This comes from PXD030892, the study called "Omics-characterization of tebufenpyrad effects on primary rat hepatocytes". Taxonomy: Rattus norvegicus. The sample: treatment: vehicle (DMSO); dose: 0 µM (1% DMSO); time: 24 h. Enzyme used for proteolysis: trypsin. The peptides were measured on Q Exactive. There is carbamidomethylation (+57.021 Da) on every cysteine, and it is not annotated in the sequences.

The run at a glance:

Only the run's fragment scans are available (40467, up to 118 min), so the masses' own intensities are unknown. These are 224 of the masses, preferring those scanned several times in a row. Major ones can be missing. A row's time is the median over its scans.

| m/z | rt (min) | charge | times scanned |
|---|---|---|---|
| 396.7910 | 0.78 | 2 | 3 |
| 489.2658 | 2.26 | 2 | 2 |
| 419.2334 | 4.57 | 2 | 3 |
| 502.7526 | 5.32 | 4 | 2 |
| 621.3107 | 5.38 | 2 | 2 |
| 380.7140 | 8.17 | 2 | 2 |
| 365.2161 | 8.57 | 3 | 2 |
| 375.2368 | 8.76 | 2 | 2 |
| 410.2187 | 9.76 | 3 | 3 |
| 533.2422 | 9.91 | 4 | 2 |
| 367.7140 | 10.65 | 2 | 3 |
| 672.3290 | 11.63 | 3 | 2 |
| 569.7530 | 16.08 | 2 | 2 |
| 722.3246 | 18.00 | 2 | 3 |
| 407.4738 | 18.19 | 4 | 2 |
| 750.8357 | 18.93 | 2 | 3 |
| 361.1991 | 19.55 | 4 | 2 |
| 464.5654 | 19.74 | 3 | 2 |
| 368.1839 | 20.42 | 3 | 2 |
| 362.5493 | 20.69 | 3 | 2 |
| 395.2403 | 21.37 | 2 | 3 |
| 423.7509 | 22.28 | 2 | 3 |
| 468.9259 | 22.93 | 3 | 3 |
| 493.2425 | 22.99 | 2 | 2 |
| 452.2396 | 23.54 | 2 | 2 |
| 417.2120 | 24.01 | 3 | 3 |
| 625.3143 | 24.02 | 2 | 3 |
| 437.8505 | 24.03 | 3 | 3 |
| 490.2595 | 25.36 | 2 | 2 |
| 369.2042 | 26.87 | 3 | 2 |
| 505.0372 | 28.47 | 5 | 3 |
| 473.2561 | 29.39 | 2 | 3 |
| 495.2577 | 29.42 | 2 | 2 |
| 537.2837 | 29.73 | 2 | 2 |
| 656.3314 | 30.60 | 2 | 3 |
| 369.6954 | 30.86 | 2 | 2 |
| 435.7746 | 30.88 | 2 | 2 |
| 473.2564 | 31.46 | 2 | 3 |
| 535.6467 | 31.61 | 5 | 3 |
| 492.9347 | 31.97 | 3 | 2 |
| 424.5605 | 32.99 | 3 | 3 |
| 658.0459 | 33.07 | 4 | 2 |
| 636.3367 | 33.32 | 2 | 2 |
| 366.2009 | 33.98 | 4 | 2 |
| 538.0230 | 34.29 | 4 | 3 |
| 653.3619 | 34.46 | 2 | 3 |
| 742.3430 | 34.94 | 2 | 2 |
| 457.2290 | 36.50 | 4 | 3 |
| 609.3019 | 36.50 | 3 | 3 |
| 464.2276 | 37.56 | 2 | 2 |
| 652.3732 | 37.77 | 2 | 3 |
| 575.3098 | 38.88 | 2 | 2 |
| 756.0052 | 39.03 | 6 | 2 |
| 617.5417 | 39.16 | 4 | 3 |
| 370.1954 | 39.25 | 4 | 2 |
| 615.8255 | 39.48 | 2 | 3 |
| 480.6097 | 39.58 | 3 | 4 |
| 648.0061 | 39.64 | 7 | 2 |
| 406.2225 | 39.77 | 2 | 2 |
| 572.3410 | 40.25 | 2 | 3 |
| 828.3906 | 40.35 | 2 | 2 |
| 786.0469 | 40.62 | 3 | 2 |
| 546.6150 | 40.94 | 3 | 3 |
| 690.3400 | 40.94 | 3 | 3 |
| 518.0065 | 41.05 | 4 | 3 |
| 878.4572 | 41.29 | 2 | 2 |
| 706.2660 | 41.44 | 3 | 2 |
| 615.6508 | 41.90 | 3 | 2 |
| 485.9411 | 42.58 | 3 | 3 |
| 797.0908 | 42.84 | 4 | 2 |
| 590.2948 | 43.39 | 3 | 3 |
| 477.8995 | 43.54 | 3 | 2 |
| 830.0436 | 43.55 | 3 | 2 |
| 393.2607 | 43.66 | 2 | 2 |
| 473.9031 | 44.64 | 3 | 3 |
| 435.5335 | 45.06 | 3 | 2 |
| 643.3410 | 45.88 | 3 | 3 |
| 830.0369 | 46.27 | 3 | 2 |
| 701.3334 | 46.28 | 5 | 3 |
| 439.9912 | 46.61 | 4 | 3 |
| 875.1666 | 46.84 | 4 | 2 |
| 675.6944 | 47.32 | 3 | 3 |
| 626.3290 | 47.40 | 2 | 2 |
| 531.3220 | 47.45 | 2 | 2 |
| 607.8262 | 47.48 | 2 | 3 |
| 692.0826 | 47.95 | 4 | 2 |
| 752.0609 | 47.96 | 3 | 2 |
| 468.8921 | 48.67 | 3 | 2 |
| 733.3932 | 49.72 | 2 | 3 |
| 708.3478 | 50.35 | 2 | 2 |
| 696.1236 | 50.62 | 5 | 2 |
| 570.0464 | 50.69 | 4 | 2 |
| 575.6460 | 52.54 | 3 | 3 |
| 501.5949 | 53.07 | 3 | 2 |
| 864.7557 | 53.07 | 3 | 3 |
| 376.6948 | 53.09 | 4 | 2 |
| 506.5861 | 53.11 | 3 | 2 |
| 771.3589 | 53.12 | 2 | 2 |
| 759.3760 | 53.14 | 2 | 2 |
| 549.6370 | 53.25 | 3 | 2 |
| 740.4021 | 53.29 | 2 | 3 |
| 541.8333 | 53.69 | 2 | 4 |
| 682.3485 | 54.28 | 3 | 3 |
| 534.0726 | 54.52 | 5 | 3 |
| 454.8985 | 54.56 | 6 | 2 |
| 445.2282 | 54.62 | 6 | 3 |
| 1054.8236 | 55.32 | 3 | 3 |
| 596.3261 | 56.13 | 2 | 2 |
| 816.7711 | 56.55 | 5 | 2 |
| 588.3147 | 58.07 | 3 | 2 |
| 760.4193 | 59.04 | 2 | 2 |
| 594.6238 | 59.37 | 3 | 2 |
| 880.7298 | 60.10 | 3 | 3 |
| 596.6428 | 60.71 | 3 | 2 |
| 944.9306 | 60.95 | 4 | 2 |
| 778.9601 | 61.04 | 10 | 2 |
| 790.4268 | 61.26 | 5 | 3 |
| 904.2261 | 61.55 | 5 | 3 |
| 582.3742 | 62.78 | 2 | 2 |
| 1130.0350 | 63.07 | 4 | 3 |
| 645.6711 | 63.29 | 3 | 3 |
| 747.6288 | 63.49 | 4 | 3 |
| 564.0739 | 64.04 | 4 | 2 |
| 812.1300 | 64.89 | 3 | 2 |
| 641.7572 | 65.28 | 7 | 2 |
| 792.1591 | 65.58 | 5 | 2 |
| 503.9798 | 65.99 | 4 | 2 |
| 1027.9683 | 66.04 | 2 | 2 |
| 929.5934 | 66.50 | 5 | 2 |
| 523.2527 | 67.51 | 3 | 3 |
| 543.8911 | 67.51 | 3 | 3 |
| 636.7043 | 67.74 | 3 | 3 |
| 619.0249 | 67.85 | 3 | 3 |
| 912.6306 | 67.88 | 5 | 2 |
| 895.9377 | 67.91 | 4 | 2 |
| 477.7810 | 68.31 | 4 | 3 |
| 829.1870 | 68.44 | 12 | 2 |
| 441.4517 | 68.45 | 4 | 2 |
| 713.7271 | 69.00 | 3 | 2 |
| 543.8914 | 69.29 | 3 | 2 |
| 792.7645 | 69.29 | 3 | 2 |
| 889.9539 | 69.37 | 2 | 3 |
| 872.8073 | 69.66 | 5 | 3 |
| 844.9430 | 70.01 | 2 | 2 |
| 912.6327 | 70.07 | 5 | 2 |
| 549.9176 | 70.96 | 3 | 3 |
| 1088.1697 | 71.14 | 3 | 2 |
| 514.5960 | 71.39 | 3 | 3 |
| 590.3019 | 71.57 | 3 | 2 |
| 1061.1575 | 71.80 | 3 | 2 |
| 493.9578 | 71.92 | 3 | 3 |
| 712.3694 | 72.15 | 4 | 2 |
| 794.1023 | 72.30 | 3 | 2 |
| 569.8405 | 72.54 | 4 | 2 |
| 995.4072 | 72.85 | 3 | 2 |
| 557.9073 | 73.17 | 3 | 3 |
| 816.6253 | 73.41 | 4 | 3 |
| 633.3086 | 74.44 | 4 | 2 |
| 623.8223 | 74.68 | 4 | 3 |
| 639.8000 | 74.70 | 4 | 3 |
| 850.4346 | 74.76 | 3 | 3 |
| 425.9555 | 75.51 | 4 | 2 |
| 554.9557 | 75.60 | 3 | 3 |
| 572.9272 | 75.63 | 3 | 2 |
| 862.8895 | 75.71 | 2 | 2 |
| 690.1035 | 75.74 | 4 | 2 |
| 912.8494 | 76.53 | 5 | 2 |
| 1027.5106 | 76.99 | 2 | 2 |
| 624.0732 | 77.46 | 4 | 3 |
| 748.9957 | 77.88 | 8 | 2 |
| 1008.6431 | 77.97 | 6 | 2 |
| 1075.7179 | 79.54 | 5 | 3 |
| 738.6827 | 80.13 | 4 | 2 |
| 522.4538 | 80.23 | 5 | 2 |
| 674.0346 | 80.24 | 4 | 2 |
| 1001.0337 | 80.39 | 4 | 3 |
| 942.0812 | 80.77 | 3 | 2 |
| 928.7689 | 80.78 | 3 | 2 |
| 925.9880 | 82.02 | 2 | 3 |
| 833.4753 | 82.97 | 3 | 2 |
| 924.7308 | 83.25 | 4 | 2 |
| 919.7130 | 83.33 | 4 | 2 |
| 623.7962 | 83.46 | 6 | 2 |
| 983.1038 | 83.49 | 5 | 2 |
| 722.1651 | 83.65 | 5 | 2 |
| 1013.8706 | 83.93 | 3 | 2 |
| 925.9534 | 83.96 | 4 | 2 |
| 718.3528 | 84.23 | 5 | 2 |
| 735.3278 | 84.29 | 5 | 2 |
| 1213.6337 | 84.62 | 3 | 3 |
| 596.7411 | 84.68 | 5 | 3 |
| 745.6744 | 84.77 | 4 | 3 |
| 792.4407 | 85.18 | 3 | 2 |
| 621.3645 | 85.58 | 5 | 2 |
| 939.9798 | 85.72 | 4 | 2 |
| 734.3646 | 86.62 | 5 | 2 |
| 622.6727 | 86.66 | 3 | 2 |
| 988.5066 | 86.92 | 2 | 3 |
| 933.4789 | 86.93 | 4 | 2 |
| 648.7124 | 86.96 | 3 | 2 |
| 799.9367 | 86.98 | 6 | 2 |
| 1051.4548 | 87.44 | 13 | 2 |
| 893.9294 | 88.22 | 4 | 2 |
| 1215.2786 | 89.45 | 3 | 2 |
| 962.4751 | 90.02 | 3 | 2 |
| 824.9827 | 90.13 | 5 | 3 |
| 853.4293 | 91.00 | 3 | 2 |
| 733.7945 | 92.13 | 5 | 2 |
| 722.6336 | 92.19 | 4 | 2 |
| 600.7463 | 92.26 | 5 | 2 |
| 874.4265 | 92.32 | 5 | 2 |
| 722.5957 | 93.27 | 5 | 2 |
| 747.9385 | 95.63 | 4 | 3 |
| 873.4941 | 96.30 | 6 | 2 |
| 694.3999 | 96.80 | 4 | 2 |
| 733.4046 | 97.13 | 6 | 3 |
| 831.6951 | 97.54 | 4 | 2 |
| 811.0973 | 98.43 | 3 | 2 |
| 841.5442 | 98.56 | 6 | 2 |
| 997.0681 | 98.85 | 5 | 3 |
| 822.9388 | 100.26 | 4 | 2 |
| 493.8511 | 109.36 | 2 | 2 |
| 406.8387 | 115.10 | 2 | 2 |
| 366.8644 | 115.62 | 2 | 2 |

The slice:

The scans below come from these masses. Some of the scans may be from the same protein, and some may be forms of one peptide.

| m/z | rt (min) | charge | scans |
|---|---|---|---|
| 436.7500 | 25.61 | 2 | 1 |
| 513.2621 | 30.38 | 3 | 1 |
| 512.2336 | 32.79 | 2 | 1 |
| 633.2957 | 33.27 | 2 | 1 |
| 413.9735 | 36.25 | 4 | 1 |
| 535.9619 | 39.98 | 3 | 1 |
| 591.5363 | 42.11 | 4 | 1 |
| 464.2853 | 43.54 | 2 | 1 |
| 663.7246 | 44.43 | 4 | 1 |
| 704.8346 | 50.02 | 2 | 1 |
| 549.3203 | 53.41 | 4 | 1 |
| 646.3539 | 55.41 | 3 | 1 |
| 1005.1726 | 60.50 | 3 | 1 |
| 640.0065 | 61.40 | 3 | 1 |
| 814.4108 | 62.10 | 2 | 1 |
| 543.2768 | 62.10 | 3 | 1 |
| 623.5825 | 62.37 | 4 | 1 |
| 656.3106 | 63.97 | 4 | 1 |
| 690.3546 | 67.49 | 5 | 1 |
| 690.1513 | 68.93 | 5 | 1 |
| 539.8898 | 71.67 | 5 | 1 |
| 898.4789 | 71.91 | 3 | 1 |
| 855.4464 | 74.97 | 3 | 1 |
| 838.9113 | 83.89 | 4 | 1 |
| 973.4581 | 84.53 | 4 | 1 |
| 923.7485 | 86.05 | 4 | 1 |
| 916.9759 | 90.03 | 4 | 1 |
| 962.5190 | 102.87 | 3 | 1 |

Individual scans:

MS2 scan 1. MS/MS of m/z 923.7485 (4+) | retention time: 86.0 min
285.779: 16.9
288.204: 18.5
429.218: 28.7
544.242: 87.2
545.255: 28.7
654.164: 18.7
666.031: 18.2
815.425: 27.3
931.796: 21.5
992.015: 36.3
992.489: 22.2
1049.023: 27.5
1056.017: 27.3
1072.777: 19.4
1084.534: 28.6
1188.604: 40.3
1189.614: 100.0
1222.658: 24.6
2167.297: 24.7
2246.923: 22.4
Putative peptide: KLTPFIIQENLNLALN[Deamidated]SASAIGCHVVNIGAEDLR 45%; alternatively KLTPFIIQENLNLALNSASAIGCHVVNIGAEDLR via the M+1 peak 5%
From: Plastin-3 (Pls3, Q63598), if the peptide is right
Fragment annotation under the best match:
285.779: 16.9 <unknown>
288.204: 18.5 <y2>
429.218: 28.7 <unknown>
544.242: 87.2 <unknown>
545.255: 28.7 <unknown>
654.164: 18.7 <unknown>
666.031: 18.2 <unknown>
815.425: 27.3 <unknown>
931.796: 21.5 <unknown>
992.015: 36.3 <unknown>
992.489: 22.2 <y19^2+>
1049.023: 27.5 <y20^2+>
1056.017: 27.3 <unknown>
1072.777: 19.4 <unknown>
1084.534: 28.6 <y21^2+>
1188.604: 40.3 <y33^3+>
1189.614: 100.0 <y23-NH3^2+>
1222.658: 24.6 <y11>
2167.297: 24.7 <unknown>
2246.923: 22.4 <unknown>

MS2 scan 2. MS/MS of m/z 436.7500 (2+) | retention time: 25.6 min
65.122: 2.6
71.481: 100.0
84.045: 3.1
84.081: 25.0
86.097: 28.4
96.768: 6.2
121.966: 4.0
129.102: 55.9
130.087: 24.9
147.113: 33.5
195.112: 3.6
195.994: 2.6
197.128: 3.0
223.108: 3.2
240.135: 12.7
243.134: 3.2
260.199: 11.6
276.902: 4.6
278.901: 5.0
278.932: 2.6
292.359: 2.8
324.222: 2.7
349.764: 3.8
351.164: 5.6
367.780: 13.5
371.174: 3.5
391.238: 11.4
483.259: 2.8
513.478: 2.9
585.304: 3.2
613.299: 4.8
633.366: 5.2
Putative peptide: [Gln->pyro-Glu]-QKEIMIK 98%
From: Apolipoprotein C-I (Apoc1, P19939)
Fragment annotation:
65.122: 2.6 <unknown>
71.481: 100.0 <unknown>
84.045: 3.1 <a1>
84.081: 25.0 <K-NH3 immonium>
86.097: 28.4 <L/I immonium>
96.768: 6.2 <unknown>
121.966: 4.0 <unknown>
129.102: 55.9 <y1-H2O>
130.087: 24.9 <y1-NH3>
147.113: 33.5 <y1>
195.112: 3.6 <unknown>
195.994: 2.6 <unknown>
197.128: 3.0 <unknown>
223.108: 3.2 <b2-NH3>
240.135: 12.7 <b2>
243.134: 3.2 <unknown>
260.199: 11.6 <y2>
276.902: 4.6 <unknown>
278.901: 5.0 <unknown>
278.932: 2.6 <unknown>
292.359: 2.8 <unknown>
324.222: 2.7 <unknown>
349.764: 3.8 <unknown>
351.164: 5.6 <b3-H2O>
367.780: 13.5 <unknown>
371.174: 3.5 <unknown>
391.238: 11.4 <y3>
483.259: 2.8 <unknown>
513.478: 2.9 <unknown>
585.304: 3.2 <a5>
613.299: 4.8 <b5>
633.366: 5.2 <y5>

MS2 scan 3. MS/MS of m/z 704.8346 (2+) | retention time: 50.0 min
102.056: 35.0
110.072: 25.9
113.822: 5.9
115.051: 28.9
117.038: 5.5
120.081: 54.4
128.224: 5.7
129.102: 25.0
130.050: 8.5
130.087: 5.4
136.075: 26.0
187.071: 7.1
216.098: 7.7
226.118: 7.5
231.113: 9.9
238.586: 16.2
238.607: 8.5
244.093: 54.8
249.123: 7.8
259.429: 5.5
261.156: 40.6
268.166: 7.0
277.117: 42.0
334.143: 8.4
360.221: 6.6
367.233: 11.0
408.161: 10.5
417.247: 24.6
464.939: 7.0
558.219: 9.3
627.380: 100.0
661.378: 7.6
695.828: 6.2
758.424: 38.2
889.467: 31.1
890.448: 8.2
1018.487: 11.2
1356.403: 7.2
Putative peptide: GGEFEMMPLGVNK 99%
From: Murinoglobulin-1 (Mug1, Q03626)
Fragment annotation:
102.056: 35.0 <E immonium>
110.072: 25.9 <unknown>
113.822: 5.9 <unknown>
115.051: 28.9 <b2>
117.038: 5.5 <unknown>
120.081: 54.4 <F immonium>
128.224: 5.7 <unknown>
129.102: 25.0 <y1-H2O>
130.050: 8.5 <unknown>
130.087: 5.4 <y1-NH3>
136.075: 26.0 <unknown>
187.071: 7.1 <internal-GE>
216.098: 7.7 <a3>
226.118: 7.5 <unknown>
231.113: 9.9 <unknown>
238.586: 16.2 <unknown>
238.607: 8.5 <unknown>
244.093: 54.8 <b3>
249.123: 7.8 <internal-EF-CO>
259.429: 5.5 <unknown>
261.156: 40.6 <y2>
268.166: 7.0 <internal-PLG>
277.117: 42.0 <internal-EF>
334.143: 8.4 <internal-GEF>
360.221: 6.6 <y3>
367.233: 11.0 <internal-PLGV>
408.161: 10.5 <internal-FEM>
417.247: 24.6 <y4>
464.939: 7.0 <unknown>
558.219: 9.3 <unknown>
627.380: 100.0 <y6>
661.378: 7.6 <unknown>
695.828: 6.2 <prec-H2O^2+>
758.424: 38.2 <y7>
889.467: 31.1 <y8>
890.448: 8.2 <unknown>
1018.487: 11.2 <unknown>
1356.403: 7.2 <unknown>

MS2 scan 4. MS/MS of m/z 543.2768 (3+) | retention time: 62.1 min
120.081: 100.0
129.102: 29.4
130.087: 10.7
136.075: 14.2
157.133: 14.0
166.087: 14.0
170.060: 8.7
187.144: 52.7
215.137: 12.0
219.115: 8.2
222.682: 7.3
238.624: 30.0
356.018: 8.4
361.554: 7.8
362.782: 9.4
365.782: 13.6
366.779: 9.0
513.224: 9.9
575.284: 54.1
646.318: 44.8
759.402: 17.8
Putative peptide: TLMAYAFALAGNQEK 90%
From: Murinoglobulin-1 (Mug1, Q03626)
Fragment annotation:
120.081: 100.0 <F immonium>
129.102: 29.4 <y1-H2O>
130.087: 10.7 <y1-NH3>
136.075: 14.2 <Y immonium>
157.133: 14.0 <unknown>
166.087: 14.0 <unknown>
170.060: 8.7 <unknown>
187.144: 52.7 <a2>
215.137: 12.0 <b2>
219.115: 8.2 <internal-AF>
222.682: 7.3 <unknown>
238.624: 30.0 <unknown>
356.018: 8.4 <unknown>
361.554: 7.8 <unknown>
362.782: 9.4 <unknown>
365.782: 13.6 <unknown>
366.779: 9.0 <unknown>
513.224: 9.9 <unknown>
575.284: 54.1 <y5>
646.318: 44.8 <y6>
759.402: 17.8 <y7>

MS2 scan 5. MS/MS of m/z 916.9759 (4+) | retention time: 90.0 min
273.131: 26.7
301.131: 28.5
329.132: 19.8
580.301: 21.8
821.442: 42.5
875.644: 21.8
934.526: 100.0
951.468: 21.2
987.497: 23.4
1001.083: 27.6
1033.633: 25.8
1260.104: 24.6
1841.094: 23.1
Putative peptide: NWMNSLGVNPHVNHLYVDLQDALVILQLYER via the M+1 peak 50%
From: Plastin-3 (Pls3, Q63598), if the peptide is right
Fragment annotation:
273.131: 26.7 <a2>
301.131: 28.5 <b2>
329.132: 19.8 <unknown>
580.301: 21.8 <y4>
821.442: 42.5 <y6>
875.644: 21.8 <unknown>
934.526: 100.0 <y7>
951.468: 21.2 <unknown>
987.497: 23.4 <unknown>
1001.083: 27.6 <unknown>
1033.633: 25.8 <unknown>
1260.104: 24.6 <unknown>
1841.094: 23.1 <unknown>

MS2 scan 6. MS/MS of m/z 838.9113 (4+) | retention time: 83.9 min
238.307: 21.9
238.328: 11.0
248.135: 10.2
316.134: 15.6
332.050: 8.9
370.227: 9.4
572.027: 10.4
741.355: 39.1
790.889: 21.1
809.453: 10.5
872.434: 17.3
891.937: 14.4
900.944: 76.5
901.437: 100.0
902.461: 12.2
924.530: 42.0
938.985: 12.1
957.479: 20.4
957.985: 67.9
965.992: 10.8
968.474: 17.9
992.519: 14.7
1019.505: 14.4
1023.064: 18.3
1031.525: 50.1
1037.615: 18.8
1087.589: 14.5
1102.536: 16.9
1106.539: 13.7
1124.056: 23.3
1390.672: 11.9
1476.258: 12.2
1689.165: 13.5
Putative peptide: EWISPAFCLWFIGYVTQFHGKENTYTR via the M+2 peak 90%
From: Carboxypeptidase B2 (Cpb2, Q9EQV9)
Fragment annotation:
238.307: 21.9 <unknown>
238.328: 11.0 <unknown>
248.135: 10.2 <unknown>
316.134: 15.6 <b2>
332.050: 8.9 <unknown>
370.227: 9.4 <unknown>
572.027: 10.4 <unknown>
741.355: 39.1 <y12^2+>
790.889: 21.1 <y13^2+>
809.453: 10.5 <unknown>
872.434: 17.3 <y14^2+>
891.937: 14.4 <y15-H2O^2+>
900.944: 76.5 <y15^2+>
901.437: 100.0 <unknown>
902.461: 12.2 <unknown>
924.530: 42.0 <unknown>
938.985: 12.1 <unknown>
957.479: 20.4 <y16^2+>
957.985: 67.9 <y16^2+ isotope>
965.992: 10.8 <unknown>
968.474: 17.9 <y8>
992.519: 14.7 <unknown>
1019.505: 14.4 <unknown>
1023.064: 18.3 <unknown>
1031.525: 50.1 <unknown>
1037.615: 18.8 <unknown>
1087.589: 14.5 <unknown>
1102.536: 16.9 <unknown>
1106.539: 13.7 <unknown>
1124.056: 23.3 <y18^2+>
1390.672: 11.9 <unknown>
1476.258: 12.2 <unknown>
1689.165: 13.5 <unknown>

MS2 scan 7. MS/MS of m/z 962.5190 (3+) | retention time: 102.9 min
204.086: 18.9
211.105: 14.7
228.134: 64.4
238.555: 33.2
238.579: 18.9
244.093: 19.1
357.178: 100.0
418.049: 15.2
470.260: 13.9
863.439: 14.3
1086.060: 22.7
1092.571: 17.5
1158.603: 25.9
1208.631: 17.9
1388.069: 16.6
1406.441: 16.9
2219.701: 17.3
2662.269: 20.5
Putative peptide: INKLMNESLMLVTALNPHIGYDKAAK via the M+1 peak 60%
From: Fumarate hydratase, mitochondrial (Fh, P14408), if the peptide is right
Fragment annotation:
204.086: 18.9 <unknown>
211.105: 14.7 <b2-NH3>
228.134: 64.4 <b2>
238.555: 33.2 <unknown>
238.579: 18.9 <unknown>
244.093: 19.1 <unknown>
357.178: 100.0 <unknown>
418.049: 15.2 <unknown>
470.260: 13.9 <unknown>
863.439: 14.3 <unknown>
1086.060: 22.7 <y20^2+>
1092.571: 17.5 <unknown>
1158.603: 25.9 <unknown>
1208.631: 17.9 <y22^2+>
1388.069: 16.6 <unknown>
1406.441: 16.9 <unknown>
2219.701: 17.3 <unknown>
2662.269: 20.5 <unknown>

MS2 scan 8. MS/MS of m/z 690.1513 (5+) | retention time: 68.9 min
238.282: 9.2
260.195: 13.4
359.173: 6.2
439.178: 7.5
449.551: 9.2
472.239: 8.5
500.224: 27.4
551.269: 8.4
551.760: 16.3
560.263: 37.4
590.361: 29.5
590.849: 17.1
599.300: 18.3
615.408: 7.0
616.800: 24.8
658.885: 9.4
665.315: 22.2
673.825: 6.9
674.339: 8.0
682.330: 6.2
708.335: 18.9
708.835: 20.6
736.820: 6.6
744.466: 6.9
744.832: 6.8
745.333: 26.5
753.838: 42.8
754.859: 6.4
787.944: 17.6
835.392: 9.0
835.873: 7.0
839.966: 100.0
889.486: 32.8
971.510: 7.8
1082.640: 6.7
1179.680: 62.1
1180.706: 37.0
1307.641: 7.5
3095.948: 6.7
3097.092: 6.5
Putative peptide: HPPEN[Deamidated]GKPNFLNCYVSQFHPPQIEIELLK 70%; alternatively HPPENGKPN[Deamidated]FLNCYVSQFHPPQIEIELLK 5%
From: Beta-2-microglobulin (B2m, P07151), if the peptide is right
Fragment annotation under the best match:
238.282: 9.2 <unknown>
260.195: 13.4 <y2>
359.173: 6.2 <unknown>
439.178: 7.5 <internal-PPEN[Deamidated]>
449.551: 9.2 <b12^3+>
472.239: 8.5 <unknown>
500.224: 27.4 <internal-SQFH>
551.269: 8.4 <b10-H2O^2+>
551.760: 16.3 <b10-NH3^2+>
560.263: 37.4 <b10^2+>
590.361: 29.5 <y10^2+>
590.849: 17.1 <unknown>
599.300: 18.3 <unknown>
615.408: 7.0 <y5>
616.800: 24.8 <b11^2+>
658.885: 9.4 <y11^2+>
665.315: 22.2 <b12-NH3^2+>
673.825: 6.9 <b12^2+>
674.339: 8.0 <unknown>
682.330: 6.2 <unknown>
708.335: 18.9 <unknown>
708.835: 20.6 <unknown>
736.820: 6.6 <unknown>
744.466: 6.9 <unknown>
744.832: 6.8 <b13-H2O^2+>
745.333: 26.5 <b13-NH3^2+>
753.838: 42.8 <b13^2+>
754.859: 6.4 <unknown>
787.944: 17.6 <y13-NH3^2+>
835.392: 9.0 <b14^2+>
835.873: 7.0 <unknown>
839.966: 100.0 <y14^2+>
889.486: 32.8 <y15^2+>
971.510: 7.8 <unknown>
1082.640: 6.7 <y9>
1179.680: 62.1 <y10>
1180.706: 37.0 <unknown>
1307.641: 7.5 <unknown>
3095.948: 6.7 <unknown>
3097.092: 6.5 <unknown>

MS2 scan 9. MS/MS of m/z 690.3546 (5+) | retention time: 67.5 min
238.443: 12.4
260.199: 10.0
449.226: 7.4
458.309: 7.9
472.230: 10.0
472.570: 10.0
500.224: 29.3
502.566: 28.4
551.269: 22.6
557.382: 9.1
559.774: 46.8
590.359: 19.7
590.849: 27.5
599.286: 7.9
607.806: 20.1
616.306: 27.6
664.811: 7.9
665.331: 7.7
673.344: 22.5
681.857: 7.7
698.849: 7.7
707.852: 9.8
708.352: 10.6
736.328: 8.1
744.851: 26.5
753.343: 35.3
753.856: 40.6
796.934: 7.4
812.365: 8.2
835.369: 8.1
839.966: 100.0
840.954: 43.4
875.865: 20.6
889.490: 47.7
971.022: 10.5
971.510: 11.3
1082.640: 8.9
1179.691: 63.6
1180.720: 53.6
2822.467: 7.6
Putative peptide: HPPENGKPNFLNCYVSQFHPPQIEIELLK via the M+2 peak 90%
From: Beta-2-microglobulin (B2m, P07151)
Fragment annotation:
238.443: 12.4 <unknown>
260.199: 10.0 <y2>
449.226: 7.4 <b12^3+>
458.309: 7.9 <unknown>
472.230: 10.0 <unknown>
472.570: 10.0 <unknown>
500.224: 29.3 <internal-SQFH>
502.566: 28.4 <b13^3+>
551.269: 22.6 <b10-NH3^2+>
557.382: 9.1 <unknown>
559.774: 46.8 <b10^2+>
590.359: 19.7 <y10^2+>
590.849: 27.5 <unknown>
599.286: 7.9 <unknown>
607.806: 20.1 <b11-NH3^2+>
616.306: 27.6 <b11^2+>
664.811: 7.9 <b12-NH3^2+>
665.331: 7.7 <unknown>
673.344: 22.5 <b12^2+>
681.857: 7.7 <unknown>
698.849: 7.7 <unknown>
707.852: 9.8 <unknown>
708.352: 10.6 <unknown>
736.328: 8.1 <unknown>
744.851: 26.5 <b13-NH3^2+>
753.343: 35.3 <b13^2+>
753.856: 40.6 <unknown>
796.934: 7.4 <unknown>
812.365: 8.2 <unknown>
835.369: 8.1 <unknown>
839.966: 100.0 <y14^2+>
840.954: 43.4 <unknown>
875.865: 20.6 <unknown>
889.490: 47.7 <y15^2+>
971.022: 10.5 <y16^2+>
971.510: 11.3 <unknown>
1082.640: 8.9 <y9>
1179.691: 63.6 <y10>
1180.720: 53.6 <unknown>
2822.467: 7.6 <unknown>

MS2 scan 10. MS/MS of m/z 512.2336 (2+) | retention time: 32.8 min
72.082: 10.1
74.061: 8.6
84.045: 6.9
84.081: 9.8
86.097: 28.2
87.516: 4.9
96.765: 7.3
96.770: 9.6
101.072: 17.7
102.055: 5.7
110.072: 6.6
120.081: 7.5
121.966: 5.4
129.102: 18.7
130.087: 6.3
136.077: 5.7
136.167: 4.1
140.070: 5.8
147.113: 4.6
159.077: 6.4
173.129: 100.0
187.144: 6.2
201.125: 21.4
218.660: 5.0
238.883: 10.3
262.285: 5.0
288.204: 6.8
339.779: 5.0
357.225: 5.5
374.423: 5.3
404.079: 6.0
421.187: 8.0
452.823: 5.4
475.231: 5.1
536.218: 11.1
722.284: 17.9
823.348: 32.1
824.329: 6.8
Putative peptide: TVTWDRDM 98%
From: Beta-2-microglobulin (B2m, P07151)
Fragment annotation:
72.082: 10.1 <V immonium>
74.061: 8.6 <a1>
84.045: 6.9 <unknown>
84.081: 9.8 <unknown>
86.097: 28.2 <unknown>
87.516: 4.9 <unknown>
96.765: 7.3 <unknown>
96.770: 9.6 <unknown>
101.072: 17.7 <unknown>
102.055: 5.7 <unknown>
110.072: 6.6 <unknown>
120.081: 7.5 <unknown>
121.966: 5.4 <unknown>
129.102: 18.7 <unknown>
130.087: 6.3 <unknown>
136.077: 5.7 <unknown>
136.167: 4.1 <unknown>
140.070: 5.8 <unknown>
147.113: 4.6 <unknown>
159.077: 6.4 <unknown>
173.129: 100.0 <a2>
187.144: 6.2 <unknown>
201.125: 21.4 <b2>
218.660: 5.0 <unknown>
238.883: 10.3 <unknown>
262.285: 5.0 <unknown>
288.204: 6.8 <unknown>
339.779: 5.0 <unknown>
357.225: 5.5 <unknown>
374.423: 5.3 <unknown>
404.079: 6.0 <unknown>
421.187: 8.0 <y3>
452.823: 5.4 <unknown>
475.231: 5.1 <unknown>
536.218: 11.1 <y4>
722.284: 17.9 <y5>
823.348: 32.1 <y6>
824.329: 6.8 <unknown>

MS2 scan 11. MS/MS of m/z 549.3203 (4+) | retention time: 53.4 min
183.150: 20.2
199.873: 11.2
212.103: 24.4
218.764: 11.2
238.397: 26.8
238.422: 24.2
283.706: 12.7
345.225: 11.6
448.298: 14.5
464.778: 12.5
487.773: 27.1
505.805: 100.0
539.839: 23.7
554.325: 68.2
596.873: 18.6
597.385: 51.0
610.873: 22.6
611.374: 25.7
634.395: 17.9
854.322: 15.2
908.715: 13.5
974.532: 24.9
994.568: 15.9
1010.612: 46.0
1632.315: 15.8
Putative peptide: IRLVDIKGDPIPNEQVFIK 90%
From: Murinoglobulin-1 (Mug1, Q03626)
Fragment annotation:
183.150: 20.2 <unknown>
199.873: 11.2 <unknown>
212.103: 24.4 <internal-PN>
218.764: 11.2 <unknown>
238.397: 26.8 <unknown>
238.422: 24.2 <unknown>
283.706: 12.7 <unknown>
345.225: 11.6 <unknown>
448.298: 14.5 <b8^2+>
464.778: 12.5 <unknown>
487.773: 27.1 <y8^2+>
505.805: 100.0 <b9^2+>
539.839: 23.7 <unknown>
554.325: 68.2 <b10^2+>
596.873: 18.6 <unknown>
597.385: 51.0 <unknown>
610.873: 22.6 <b11^2+>
611.374: 25.7 <b11^2+ isotope>
634.395: 17.9 <y5>
854.322: 15.2 <unknown>
908.715: 13.5 <unknown>
974.532: 24.9 <y8>
994.568: 15.9 <unknown>
1010.612: 46.0 <b9>
1632.315: 15.8 <unknown>

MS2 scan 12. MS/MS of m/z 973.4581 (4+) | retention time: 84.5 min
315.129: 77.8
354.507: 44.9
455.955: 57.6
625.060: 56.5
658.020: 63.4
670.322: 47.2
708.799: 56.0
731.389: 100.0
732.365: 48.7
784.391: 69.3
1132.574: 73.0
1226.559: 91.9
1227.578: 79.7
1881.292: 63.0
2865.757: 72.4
Putative peptide: ASSSYYEQYHSLNEIYSWIEVITEQHPDMLQK via the M+2 peak 50%
From: Carboxypeptidase B2 (Cpb2, Q9EQV9), if the peptide is right
Fragment annotation:
315.129: 77.8 <b4-H2O>
354.507: 44.9 <unknown>
455.955: 57.6 <unknown>
625.060: 56.5 <unknown>
658.020: 63.4 <unknown>
670.322: 47.2 <unknown>
708.799: 56.0 <b12^2+>
731.389: 100.0 <y6>
732.365: 48.7 <unknown>
784.391: 69.3 <y13^2+>
1132.574: 73.0 <unknown>
1226.559: 91.9 <y10>
1227.578: 79.7 <unknown>
1881.292: 63.0 <unknown>
2865.757: 72.4 <unknown>

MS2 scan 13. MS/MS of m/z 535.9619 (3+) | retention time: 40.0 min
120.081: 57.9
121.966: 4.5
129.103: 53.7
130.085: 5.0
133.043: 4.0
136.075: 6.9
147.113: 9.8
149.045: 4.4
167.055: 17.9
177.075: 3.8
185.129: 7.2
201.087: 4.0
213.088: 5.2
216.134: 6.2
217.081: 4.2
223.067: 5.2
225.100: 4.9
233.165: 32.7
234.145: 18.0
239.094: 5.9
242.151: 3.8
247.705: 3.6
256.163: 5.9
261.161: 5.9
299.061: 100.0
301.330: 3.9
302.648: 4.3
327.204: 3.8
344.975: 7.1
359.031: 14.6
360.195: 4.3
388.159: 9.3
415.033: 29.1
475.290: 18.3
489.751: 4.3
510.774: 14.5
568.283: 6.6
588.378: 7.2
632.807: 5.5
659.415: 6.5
Putative peptide: FIKPTCAEALAAVSK 90%
From: Carboxypeptidase B2 (Cpb2, Q9EQV9)
Fragment annotation:
120.081: 57.9 <F immonium>
121.966: 4.5 <unknown>
129.103: 53.7 <y1-H2O>
130.085: 5.0 <y1-NH3>
133.043: 4.0 <C(cam) immonium>
136.075: 6.9 <unknown>
147.113: 9.8 <y1>
149.045: 4.4 <unknown>
167.055: 17.9 <unknown>
177.075: 3.8 <unknown>
185.129: 7.2 <unknown>
201.087: 4.0 <unknown>
213.088: 5.2 <unknown>
216.134: 6.2 <y2-H2O>
217.081: 4.2 <unknown>
223.067: 5.2 <unknown>
225.100: 4.9 <unknown>
233.165: 32.7 <a2>
234.145: 18.0 <y2>
239.094: 5.9 <unknown>
242.151: 3.8 <internal-AAV>
247.705: 3.6 <unknown>
256.163: 5.9 <unknown>
261.161: 5.9 <b2>
299.061: 100.0 <unknown>
301.330: 3.9 <unknown>
302.648: 4.3 <unknown>
327.204: 3.8 <internal-KPT>
344.975: 7.1 <unknown>
359.031: 14.6 <unknown>
360.195: 4.3 <unknown>
388.159: 9.3 <unknown>
415.033: 29.1 <unknown>
475.290: 18.3 <y5>
489.751: 4.3 <unknown>
510.774: 14.5 <unknown>
568.283: 6.6 <unknown>
588.378: 7.2 <y6>
632.807: 5.5 <unknown>
659.415: 6.5 <y7>

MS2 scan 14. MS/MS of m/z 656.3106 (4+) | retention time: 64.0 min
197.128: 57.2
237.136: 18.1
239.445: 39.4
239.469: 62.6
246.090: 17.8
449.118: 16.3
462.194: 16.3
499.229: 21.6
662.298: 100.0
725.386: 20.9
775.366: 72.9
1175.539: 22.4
Putative peptide: HVDFYIMPVMNVDGYDYTWKK via the M+1 peak 85%
From: Carboxypeptidase B2 (Cpb2, Q9EQV9)
Fragment annotation:
197.128: 57.2 <internal-PV>
237.136: 18.1 <b2>
239.445: 39.4 <unknown>
239.469: 62.6 <unknown>
246.090: 17.8 <internal-MN>
449.118: 16.3 <unknown>
462.194: 16.3 <unknown>
499.229: 21.6 <b4>
662.298: 100.0 <b5>
725.386: 20.9 <y5>
775.366: 72.9 <b6>
1175.539: 22.4 <y9>

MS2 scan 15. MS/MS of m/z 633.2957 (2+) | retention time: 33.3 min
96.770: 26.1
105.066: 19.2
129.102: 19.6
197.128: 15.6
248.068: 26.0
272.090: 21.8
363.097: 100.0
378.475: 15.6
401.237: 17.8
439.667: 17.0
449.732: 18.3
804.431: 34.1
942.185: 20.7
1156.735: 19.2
Putative peptide: SCDVPVFENAK 90%
From: Complement factor H-related 4 (Cfhr4, A0A0G2K975)
Fragment annotation:
96.770: 26.1 <unknown>
105.066: 19.2 <unknown>
129.102: 19.6 <y1-H2O>
197.128: 15.6 <internal-VP>
248.068: 26.0 <b2>
272.090: 21.8 <unknown>
363.097: 100.0 <b3>
378.475: 15.6 <unknown>
401.237: 17.8 <unknown>
439.667: 17.0 <unknown>
449.732: 18.3 <unknown>
804.431: 34.1 <y7>
942.185: 20.7 <unknown>
1156.735: 19.2 <unknown>

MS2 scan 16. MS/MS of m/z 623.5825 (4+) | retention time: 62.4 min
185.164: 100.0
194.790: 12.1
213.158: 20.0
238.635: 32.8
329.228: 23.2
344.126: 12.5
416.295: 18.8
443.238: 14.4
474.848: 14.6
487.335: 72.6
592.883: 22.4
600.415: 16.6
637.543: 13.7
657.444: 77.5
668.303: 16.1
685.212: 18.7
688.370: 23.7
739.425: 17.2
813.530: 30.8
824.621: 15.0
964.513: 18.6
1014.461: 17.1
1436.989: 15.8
Putative peptide: LVESHGFEDYMKELGVGLALRK 90%
From: Fatty acid-binding protein 5 (Fabp5, P55053)
Fragment annotation:
185.164: 100.0 <a2>
194.790: 12.1 <unknown>
213.158: 20.0 <b2>
238.635: 32.8 <unknown>
329.228: 23.2 <y6^2+>
344.126: 12.5 <unknown>
416.295: 18.8 <y3>
443.238: 14.4 <unknown>
474.848: 14.6 <unknown>
487.335: 72.6 <y4>
592.883: 22.4 <unknown>
600.415: 16.6 <y5>
637.543: 13.7 <unknown>
657.444: 77.5 <y6>
668.303: 16.1 <unknown>
685.212: 18.7 <unknown>
688.370: 23.7 <y18^3+>
739.425: 17.2 <y13^2+>
813.530: 30.8 <y8>
824.621: 15.0 <unknown>
964.513: 18.6 <unknown>
1014.461: 17.1 <b9>
1436.989: 15.8 <unknown>

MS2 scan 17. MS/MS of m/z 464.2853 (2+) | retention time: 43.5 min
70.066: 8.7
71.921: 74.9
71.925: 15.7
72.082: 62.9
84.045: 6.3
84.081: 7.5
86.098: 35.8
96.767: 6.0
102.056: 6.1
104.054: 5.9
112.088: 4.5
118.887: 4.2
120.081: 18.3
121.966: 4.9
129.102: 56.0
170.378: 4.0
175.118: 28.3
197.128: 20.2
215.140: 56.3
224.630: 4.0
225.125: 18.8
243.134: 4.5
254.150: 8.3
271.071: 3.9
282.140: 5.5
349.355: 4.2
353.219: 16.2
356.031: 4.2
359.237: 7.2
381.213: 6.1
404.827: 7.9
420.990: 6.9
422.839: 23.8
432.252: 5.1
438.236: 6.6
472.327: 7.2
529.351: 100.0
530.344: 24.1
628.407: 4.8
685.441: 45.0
Putative peptide: ELGVGLALR 99%
From: Fatty acid-binding protein 5 (Fabp5, P55053)
Fragment annotation:
70.066: 8.7 <unknown>
71.921: 74.9 <unknown>
71.925: 15.7 <unknown>
72.082: 62.9 <V immonium>
84.045: 6.3 <E-H2O immonium>
84.081: 7.5 <unknown>
86.098: 35.8 <L/I immonium>
96.767: 6.0 <unknown>
102.056: 6.1 <a1>
104.054: 5.9 <unknown>
112.088: 4.5 <R-NH3 immonium>
118.887: 4.2 <unknown>
120.081: 18.3 <unknown>
121.966: 4.9 <unknown>
129.102: 56.0 <unknown>
170.378: 4.0 <unknown>
175.118: 28.3 <y1>
197.128: 20.2 <unknown>
215.140: 56.3 <a2>
224.630: 4.0 <unknown>
225.125: 18.8 <b2-H2O>
243.134: 4.5 <b2>
254.150: 8.3 <unknown>
271.071: 3.9 <unknown>
282.140: 5.5 <b3-H2O>
349.355: 4.2 <unknown>
353.219: 16.2 <unknown>
356.031: 4.2 <unknown>
359.237: 7.2 <y3>
381.213: 6.1 <b4-H2O>
404.827: 7.9 <unknown>
420.990: 6.9 <unknown>
422.839: 23.8 <unknown>
432.252: 5.1 <unknown>
438.236: 6.6 <b5-H2O>
472.327: 7.2 <y4>
529.351: 100.0 <y5>
530.344: 24.1 <unknown>
628.407: 4.8 <y6>
685.441: 45.0 <y7>

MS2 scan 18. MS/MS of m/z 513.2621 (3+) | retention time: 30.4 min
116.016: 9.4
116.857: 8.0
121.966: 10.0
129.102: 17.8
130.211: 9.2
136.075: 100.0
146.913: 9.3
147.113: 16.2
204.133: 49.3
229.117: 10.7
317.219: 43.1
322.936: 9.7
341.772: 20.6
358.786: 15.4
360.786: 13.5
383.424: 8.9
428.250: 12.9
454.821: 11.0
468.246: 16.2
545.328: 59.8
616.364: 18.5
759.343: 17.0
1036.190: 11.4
Putative peptide: KLENCNYAVELGK 90%; alternatively KIENCNYAVELGK 10%
From: Plastin-3 (Pls3, Q63598)
Fragment annotation under the best match:
116.016: 9.4 <unknown>
116.857: 8.0 <unknown>
121.966: 10.0 <unknown>
129.102: 17.8 <y1-H2O>
130.211: 9.2 <unknown>
136.075: 100.0 <Y immonium>
146.913: 9.3 <unknown>
147.113: 16.2 <y1>
204.133: 49.3 <y2>
229.117: 10.7 <internal-VE>
317.219: 43.1 <y3>
322.936: 9.7 <unknown>
341.772: 20.6 <unknown>
358.786: 15.4 <unknown>
360.786: 13.5 <unknown>
383.424: 8.9 <unknown>
428.250: 12.9 <y4-H2O>
454.821: 11.0 <unknown>
468.246: 16.2 <b4-NH3>
545.328: 59.8 <y5>
616.364: 18.5 <y6>
759.343: 17.0 <b6>
1036.190: 11.4 <unknown>

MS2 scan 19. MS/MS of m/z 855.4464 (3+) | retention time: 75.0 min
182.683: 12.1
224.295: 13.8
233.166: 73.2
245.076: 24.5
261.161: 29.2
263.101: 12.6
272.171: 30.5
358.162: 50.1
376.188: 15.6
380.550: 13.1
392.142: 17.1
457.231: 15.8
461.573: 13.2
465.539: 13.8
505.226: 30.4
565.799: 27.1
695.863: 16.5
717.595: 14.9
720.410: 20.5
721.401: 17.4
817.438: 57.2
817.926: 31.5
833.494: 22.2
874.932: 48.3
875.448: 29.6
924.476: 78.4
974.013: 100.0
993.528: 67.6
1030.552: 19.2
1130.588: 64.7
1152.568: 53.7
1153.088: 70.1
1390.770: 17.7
Putative peptide: LFDELVVDKDLFHCLSFTIPR 99%
From: Murinoglobulin-1 (Mug1, Q03626)
Fragment annotation:
182.683: 12.1 <unknown>
224.295: 13.8 <unknown>
233.166: 73.2 <a2>
245.076: 24.5 <internal-DE>
261.161: 29.2 <b2>
263.101: 12.6 <unknown>
272.171: 30.5 <y2>
358.162: 50.1 <internal-DEL>
376.188: 15.6 <b3>
380.550: 13.1 <unknown>
392.142: 17.1 <unknown>
457.231: 15.8 <internal-DELV>
461.573: 13.2 <unknown>
465.539: 13.8 <unknown>
505.226: 30.4 <b4>
565.799: 27.1 <y9^2+>
695.863: 16.5 <y11^2+>
717.595: 14.9 <unknown>
720.410: 20.5 <y6>
721.401: 17.4 <unknown>
817.438: 57.2 <y13^2+>
817.926: 31.5 <unknown>
833.494: 22.2 <y7>
874.932: 48.3 <y14^2+>
875.448: 29.6 <unknown>
924.476: 78.4 <y15^2+>
974.013: 100.0 <y16^2+>
993.528: 67.6 <y8>
1030.552: 19.2 <y17^2+>
1130.588: 64.7 <y9>
1152.568: 53.7 <y19^2+>
1153.088: 70.1 <unknown>
1390.770: 17.7 <unknown>

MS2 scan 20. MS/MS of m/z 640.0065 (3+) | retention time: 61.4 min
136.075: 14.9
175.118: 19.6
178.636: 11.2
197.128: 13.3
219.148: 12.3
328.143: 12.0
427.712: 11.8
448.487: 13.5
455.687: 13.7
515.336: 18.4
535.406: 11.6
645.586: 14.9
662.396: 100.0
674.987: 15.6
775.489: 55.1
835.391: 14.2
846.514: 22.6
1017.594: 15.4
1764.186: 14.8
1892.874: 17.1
Putative peptide: QLGKTDCPGNALFNLLR via the M+1 peak 90%
From: Peptidoglycan recognition protein 2 (Pglyrp2, M0R485)
Fragment annotation:
136.075: 14.9 <unknown>
175.118: 19.6 <y1>
178.636: 11.2 <unknown>
197.128: 13.3 <unknown>
219.148: 12.3 <unknown>
328.143: 12.0 <unknown>
427.712: 11.8 <unknown>
448.487: 13.5 <unknown>
455.687: 13.7 <unknown>
515.336: 18.4 <y4>
535.406: 11.6 <unknown>
645.586: 14.9 <unknown>
662.396: 100.0 <y5>
674.987: 15.6 <unknown>
775.489: 55.1 <y6>
835.391: 14.2 <unknown>
846.514: 22.6 <y7>
1017.594: 15.4 <y9>
1764.186: 14.8 <unknown>
1892.874: 17.1 <unknown>

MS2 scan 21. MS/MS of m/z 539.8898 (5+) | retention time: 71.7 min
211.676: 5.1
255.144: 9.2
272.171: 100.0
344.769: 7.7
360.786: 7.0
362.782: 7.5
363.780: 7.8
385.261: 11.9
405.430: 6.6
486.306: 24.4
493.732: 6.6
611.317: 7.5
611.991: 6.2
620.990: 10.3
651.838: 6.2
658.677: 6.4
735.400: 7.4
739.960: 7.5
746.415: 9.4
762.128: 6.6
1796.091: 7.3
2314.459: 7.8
Putative peptide: KLFDELVVDKDLFHCLSFTIPR via the M+3 peak 60%
From: Murinoglobulin-1 (Mug1, Q03626), if the peptide is right
Fragment annotation:
211.676: 5.1 <unknown>
255.144: 9.2 <y2-NH3>
272.171: 100.0 <y2>
344.769: 7.7 <unknown>
360.786: 7.0 <unknown>
362.782: 7.5 <unknown>
363.780: 7.8 <unknown>
385.261: 11.9 <y3>
405.430: 6.6 <unknown>
486.306: 24.4 <y4>
493.732: 6.6 <unknown>
611.317: 7.5 <unknown>
611.991: 6.2 <unknown>
620.990: 10.3 <unknown>
651.838: 6.2 <b11^2+>
658.677: 6.4 <unknown>
735.400: 7.4 <unknown>
739.960: 7.5 <unknown>
746.415: 9.4 <b6>
762.128: 6.6 <unknown>
1796.091: 7.3 <unknown>
2314.459: 7.8 <unknown>

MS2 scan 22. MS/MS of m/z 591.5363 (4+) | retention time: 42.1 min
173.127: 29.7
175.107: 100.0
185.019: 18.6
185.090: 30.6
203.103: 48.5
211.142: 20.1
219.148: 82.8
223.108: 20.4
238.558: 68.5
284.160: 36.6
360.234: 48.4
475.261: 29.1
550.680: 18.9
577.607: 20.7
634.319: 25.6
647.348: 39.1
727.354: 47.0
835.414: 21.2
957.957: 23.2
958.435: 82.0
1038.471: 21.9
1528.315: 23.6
Putative peptide: TTVFSCTLGEKFDETTADGRK 90%
From: Fatty acid-binding protein 5 (Fabp5, P55053)
Fragment annotation:
173.127: 29.7 <unknown>
175.107: 100.0 <a2>
185.019: 18.6 <unknown>
185.090: 30.6 <b2-H2O>
203.103: 48.5 <b2>
211.142: 20.1 <unknown>
219.148: 82.8 <unknown>
223.108: 20.4 <unknown>
238.558: 68.5 <unknown>
284.160: 36.6 <b3-H2O>
360.234: 48.4 <y3>
475.261: 29.1 <y4>
550.680: 18.9 <unknown>
577.607: 20.7 <unknown>
634.319: 25.6 <y11^2+>
647.348: 39.1 <y6>
727.354: 47.0 <y13^2+>
835.414: 21.2 <unknown>
957.957: 23.2 <y17^2+>
958.435: 82.0 <unknown>
1038.471: 21.9 <unknown>
1528.315: 23.6 <unknown>

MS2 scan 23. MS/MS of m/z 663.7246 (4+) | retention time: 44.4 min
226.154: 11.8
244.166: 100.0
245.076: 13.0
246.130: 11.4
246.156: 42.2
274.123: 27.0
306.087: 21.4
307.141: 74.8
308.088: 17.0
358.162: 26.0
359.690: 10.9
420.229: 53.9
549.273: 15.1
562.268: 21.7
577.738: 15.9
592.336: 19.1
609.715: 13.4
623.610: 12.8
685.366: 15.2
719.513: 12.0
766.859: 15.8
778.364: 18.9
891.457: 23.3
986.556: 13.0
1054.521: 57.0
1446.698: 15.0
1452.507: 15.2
Putative peptide: none found

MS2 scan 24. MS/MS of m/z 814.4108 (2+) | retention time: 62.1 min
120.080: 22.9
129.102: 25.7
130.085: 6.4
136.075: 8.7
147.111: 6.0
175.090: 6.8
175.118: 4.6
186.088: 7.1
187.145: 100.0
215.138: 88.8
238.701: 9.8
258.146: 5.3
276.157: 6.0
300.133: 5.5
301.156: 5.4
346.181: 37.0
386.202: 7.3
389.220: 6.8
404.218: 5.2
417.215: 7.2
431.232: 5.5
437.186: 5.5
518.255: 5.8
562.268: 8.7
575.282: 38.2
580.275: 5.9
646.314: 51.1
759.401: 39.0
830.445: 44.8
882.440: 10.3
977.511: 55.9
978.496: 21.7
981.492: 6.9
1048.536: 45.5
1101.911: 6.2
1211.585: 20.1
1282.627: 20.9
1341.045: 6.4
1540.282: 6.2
Same neutral mass as scan 4, at another charge and at about the same time. The peaks in common include that scan's b2, y5, y6 and y7.
Putative peptide: TLMAYAFALAGNQEK 99%
From: Murinoglobulin-1 (Mug1, Q03626)
Fragment annotation:
120.080: 22.9 <F immonium>
129.102: 25.7 <y1-H2O>
130.085: 6.4 <y1-NH3>
136.075: 8.7 <Y immonium>
147.111: 6.0 <y1>
175.090: 6.8 <unknown>
175.118: 4.6 <unknown>
186.088: 7.1 <unknown>
187.145: 100.0 <a2>
215.138: 88.8 <b2>
238.701: 9.8 <unknown>
258.146: 5.3 <y2-H2O>
276.157: 6.0 <y2>
300.133: 5.5 <unknown>
301.156: 5.4 <unknown>
346.181: 37.0 <b3>
386.202: 7.3 <y3-H2O>
389.220: 6.8 <a4>
404.218: 5.2 <y3>
417.215: 7.2 <b4>
431.232: 5.5 <unknown>
437.186: 5.5 <internal-MAYA>
518.255: 5.8 <y4>
562.268: 8.7 <b5-H2O>
575.282: 38.2 <y5>
580.275: 5.9 <b5>
646.314: 51.1 <y6>
759.401: 39.0 <y7>
830.445: 44.8 <y8>
882.440: 10.3 <unknown>
977.511: 55.9 <y9>
978.496: 21.7 <unknown>
981.492: 6.9 <unknown>
1048.536: 45.5 <y10>
1101.911: 6.2 <unknown>
1211.585: 20.1 <y11>
1282.627: 20.9 <y12>
1341.045: 6.4 <unknown>
1540.282: 6.2 <unknown>

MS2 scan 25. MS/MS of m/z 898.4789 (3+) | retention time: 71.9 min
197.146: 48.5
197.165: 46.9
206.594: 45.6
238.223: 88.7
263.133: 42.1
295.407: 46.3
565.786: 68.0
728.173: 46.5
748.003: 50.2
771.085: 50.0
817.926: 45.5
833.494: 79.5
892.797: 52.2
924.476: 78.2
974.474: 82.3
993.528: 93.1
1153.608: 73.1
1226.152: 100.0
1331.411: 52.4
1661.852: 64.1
Putative peptide: KLFDELVVDKDLFHCLSFTIPR via the M+1 peak 60%
From: Murinoglobulin-1 (Mug1, Q03626), if the peptide is right
Fragment annotation:
197.146: 48.5 <unknown>
197.165: 46.9 <unknown>
206.594: 45.6 <unknown>
238.223: 88.7 <unknown>
263.133: 42.1 <unknown>
295.407: 46.3 <unknown>
565.786: 68.0 <y9^2+>
728.173: 46.5 <unknown>
748.003: 50.2 <unknown>
771.085: 50.0 <unknown>
817.926: 45.5 <unknown>
833.494: 79.5 <y7>
892.797: 52.2 <unknown>
924.476: 78.2 <y15^2+>
974.474: 82.3 <unknown>
993.528: 93.1 <y8>
1153.608: 73.1 <unknown>
1226.152: 100.0 <unknown>
1331.411: 52.4 <unknown>
1661.852: 64.1 <unknown>

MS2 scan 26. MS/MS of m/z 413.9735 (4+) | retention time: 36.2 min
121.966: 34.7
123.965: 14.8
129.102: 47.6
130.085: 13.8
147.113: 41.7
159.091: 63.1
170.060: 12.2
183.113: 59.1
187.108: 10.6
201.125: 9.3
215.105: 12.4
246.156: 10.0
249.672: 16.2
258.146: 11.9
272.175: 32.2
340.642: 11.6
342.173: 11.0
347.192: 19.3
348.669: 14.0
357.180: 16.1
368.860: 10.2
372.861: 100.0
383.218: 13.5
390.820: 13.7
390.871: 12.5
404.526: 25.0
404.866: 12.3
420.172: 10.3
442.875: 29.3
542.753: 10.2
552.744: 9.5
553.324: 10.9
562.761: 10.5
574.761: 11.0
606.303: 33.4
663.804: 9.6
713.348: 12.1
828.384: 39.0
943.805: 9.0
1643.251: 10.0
Putative peptide: VKNAIWIDCGIHAR 90%
From: Carboxypeptidase B2 (Cpb2, Q9EQV9)
Fragment annotation:
121.966: 34.7 <unknown>
123.965: 14.8 <unknown>
129.102: 47.6 <unknown>
130.085: 13.8 <unknown>
147.113: 41.7 <unknown>
159.091: 63.1 <W immonium>
170.060: 12.2 <unknown>
183.113: 59.1 <unknown>
187.108: 10.6 <unknown>
201.125: 9.3 <unknown>
215.105: 12.4 <unknown>
246.156: 10.0 <y2>
249.672: 16.2 <unknown>
258.146: 11.9 <unknown>
272.175: 32.2 <unknown>
340.642: 11.6 <unknown>
342.173: 11.0 <unknown>
347.192: 19.3 <unknown>
348.669: 14.0 <y6-NH3^2+>
357.180: 16.1 <y6^2+>
368.860: 10.2 <unknown>
372.861: 100.0 <unknown>
383.218: 13.5 <y3>
390.820: 13.7 <unknown>
390.871: 12.5 <unknown>
404.526: 25.0 <unknown>
404.866: 12.3 <unknown>
420.172: 10.3 <unknown>
442.875: 29.3 <unknown>
542.753: 10.2 <unknown>
552.744: 9.5 <unknown>
553.324: 10.9 <y5>
562.761: 10.5 <unknown>
574.761: 11.0 <unknown>
606.303: 33.4 <unknown>
663.804: 9.6 <unknown>
713.348: 12.1 <y6>
828.384: 39.0 <y7>
943.805: 9.0 <unknown>
1643.251: 10.0 <unknown>

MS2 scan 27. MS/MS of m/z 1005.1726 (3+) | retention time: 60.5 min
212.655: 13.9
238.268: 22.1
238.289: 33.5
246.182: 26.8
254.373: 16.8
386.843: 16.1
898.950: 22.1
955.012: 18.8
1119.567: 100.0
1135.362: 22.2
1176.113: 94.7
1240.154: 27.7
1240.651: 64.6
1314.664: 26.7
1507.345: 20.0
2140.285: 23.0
Putative peptide: GQNSFQISLEISYTGSRPASNMVIADVK via the M+1 peak 35%; alternatively GQN[Deamidated]SFQISLEISYTGSRPASNMVIADVK 20%; alternatively GQ[Deamidated]NSFQISLEISYTGSRPASNMVIADVK 5%
From: Murinoglobulin-1 (Mug1, Q03626) (or a close relative), if the peptide is right
Fragment annotation under the best match:
212.655: 13.9 <unknown>
238.268: 22.1 <unknown>
238.289: 33.5 <unknown>
246.182: 26.8 <y2>
254.373: 16.8 <unknown>
386.843: 16.1 <unknown>
898.950: 22.1 <unknown>
955.012: 18.8 <y18^2+>
1119.567: 100.0 <y21^2+>
1135.362: 22.2 <unknown>
1176.113: 94.7 <y22^2+>
1240.154: 27.7 <y23^2+>
1240.651: 64.6 <y23^2+ isotope>
1314.664: 26.7 <unknown>
1507.345: 20.0 <unknown>
2140.285: 23.0 <unknown>

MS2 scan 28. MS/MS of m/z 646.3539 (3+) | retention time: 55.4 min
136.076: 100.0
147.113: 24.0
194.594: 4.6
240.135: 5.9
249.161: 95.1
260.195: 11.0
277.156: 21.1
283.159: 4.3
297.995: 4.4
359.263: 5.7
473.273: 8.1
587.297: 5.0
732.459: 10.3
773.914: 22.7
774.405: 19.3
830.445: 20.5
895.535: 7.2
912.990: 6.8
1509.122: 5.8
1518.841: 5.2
Putative peptide: IYIGSSYEKYPLYVLK via the M+1 peak 90%
From: Carboxypeptidase B2 (Cpb2, Q9EQV9)
Fragment annotation:
136.076: 100.0 <Y immonium>
147.113: 24.0 <y1>
194.594: 4.6 <unknown>
240.135: 5.9 <unknown>
249.161: 95.1 <a2>
260.195: 11.0 <y2>
277.156: 21.1 <b2>
283.159: 4.3 <unknown>
297.995: 4.4 <unknown>
359.263: 5.7 <y3>
473.273: 8.1 <internal-PLYV>
587.297: 5.0 <unknown>
732.459: 10.3 <y6>
773.914: 22.7 <y13^2+>
774.405: 19.3 <unknown>
830.445: 20.5 <y14^2+>
895.535: 7.2 <y7>
912.990: 6.8 <unknown>
1509.122: 5.8 <unknown>
1518.841: 5.2 <unknown>

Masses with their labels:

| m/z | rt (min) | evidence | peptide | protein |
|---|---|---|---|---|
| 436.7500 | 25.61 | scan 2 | [Gln->pyro-Glu]-QKEIMIK | Apoc1 |
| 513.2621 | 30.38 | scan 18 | KLENCNYAVELGK | Pls3 |
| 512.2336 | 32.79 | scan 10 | TVTWDRDM | B2m |
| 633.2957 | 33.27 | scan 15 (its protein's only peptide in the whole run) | SCDVPVFENAK | Cfhr4 (rests on one peptide) |
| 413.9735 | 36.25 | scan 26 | VKNAIWIDCGIHAR | Cpb2 |
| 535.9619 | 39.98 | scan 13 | FIKPTCAEALAAVSK | Cpb2 |
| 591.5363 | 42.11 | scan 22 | TTVFSCTLGEKFDETTADGRK | Fabp5 |
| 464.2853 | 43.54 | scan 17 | ELGVGLALR | Fabp5 |
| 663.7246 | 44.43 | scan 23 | unknown | - |
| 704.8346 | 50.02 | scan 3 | GGEFEMMPLGVNK | Mug1 |
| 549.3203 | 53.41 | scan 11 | IRLVDIKGDPIPNEQVFIK | Mug1 |
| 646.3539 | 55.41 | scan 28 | IYIGSSYEKYPLYVLK via the M+1 peak | Cpb2 |
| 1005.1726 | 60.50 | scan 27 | GQNSFQISLEISYTGSRPASNMVIADVK via the M+1 peak (only a guess) | Mug1 (or a close relative), if the peptide is right |
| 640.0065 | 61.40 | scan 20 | QLGKTDCPGNALFNLLR via the M+1 peak | Pglyrp2 |
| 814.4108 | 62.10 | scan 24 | TLMAYAFALAGNQEK | Mug1 |
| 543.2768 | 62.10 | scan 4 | TLMAYAFALAGNQEK | Mug1 |
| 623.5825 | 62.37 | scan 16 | LVESHGFEDYMKELGVGLALRK | Fabp5 |
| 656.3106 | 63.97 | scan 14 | HVDFYIMPVMNVDGYDYTWKK via the M+1 peak | Cpb2 |
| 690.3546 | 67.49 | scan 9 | HPPENGKPNFLNCYVSQFHPPQIEIELLK via the M+2 peak | B2m |
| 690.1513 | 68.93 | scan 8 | HPPEN[Deamidated]GKPNFLNCYVSQFHPPQIEIELLK (uncertain) | B2m, if the peptide is right |
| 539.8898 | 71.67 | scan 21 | KLFDELVVDKDLFHCLSFTIPR via the M+3 peak (uncertain) | Mug1, if the peptide is right |
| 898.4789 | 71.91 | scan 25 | KLFDELVVDKDLFHCLSFTIPR via the M+1 peak (uncertain) | Mug1, if the peptide is right |
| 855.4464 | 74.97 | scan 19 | LFDELVVDKDLFHCLSFTIPR | Mug1 |
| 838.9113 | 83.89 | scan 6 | EWISPAFCLWFIGYVTQFHGKENTYTR via the M+2 peak | Cpb2 |
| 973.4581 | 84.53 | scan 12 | ASSSYYEQYHSLNEIYSWIEVITEQHPDMLQK via the M+2 peak (uncertain) | Cpb2, if the peptide is right |
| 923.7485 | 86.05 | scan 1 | KLTPFIIQENLNLALN[Deamidated]SASAIGCHVVNIGAEDLR (only a guess) | Pls3, if the peptide is right |
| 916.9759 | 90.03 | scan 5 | NWMNSLGVNPHVNHLYVDLQDALVILQLYER via the M+1 peak (uncertain) | Pls3, if the peptide is right |
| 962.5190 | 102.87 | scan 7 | INKLMNESLMLVTALNPHIGYDKAAK via the M+1 peak (uncertain) | Fh, if the peptide is right |

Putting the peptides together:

- Scans 3, 4, 11, 19 and 24: 4 peptides of Murinoglobulin-1 (Mug1, Q03626). These scans cover residues 73-93, 367-385, 710-722 and 1161-1175 of its 1487 residues. Scans 21, 25 and 27 may belong here too.
- Scans 6, 13, 14, 26 and 28: 5 peptides of Carboxypeptidase B2 (Cpb2, Q9EQV9). These scans cover residues 146-161, 169-209, 213-233 and 399-413 of its 422 residues. Scan 12 may belong here too.
- Scans 9 and 10: 2 peptides of Beta-2-microglobulin (B2m, P07151). These scans cover residues 33-61 and 112-119 of its 119 residues. Scan 8 may belong here too.
- Scans 16, 17 and 22: 3 peptides of Fatty acid-binding protein 5 (Fabp5, P55053). These scans cover residues 13-34 and 62-82 of its 135 residues.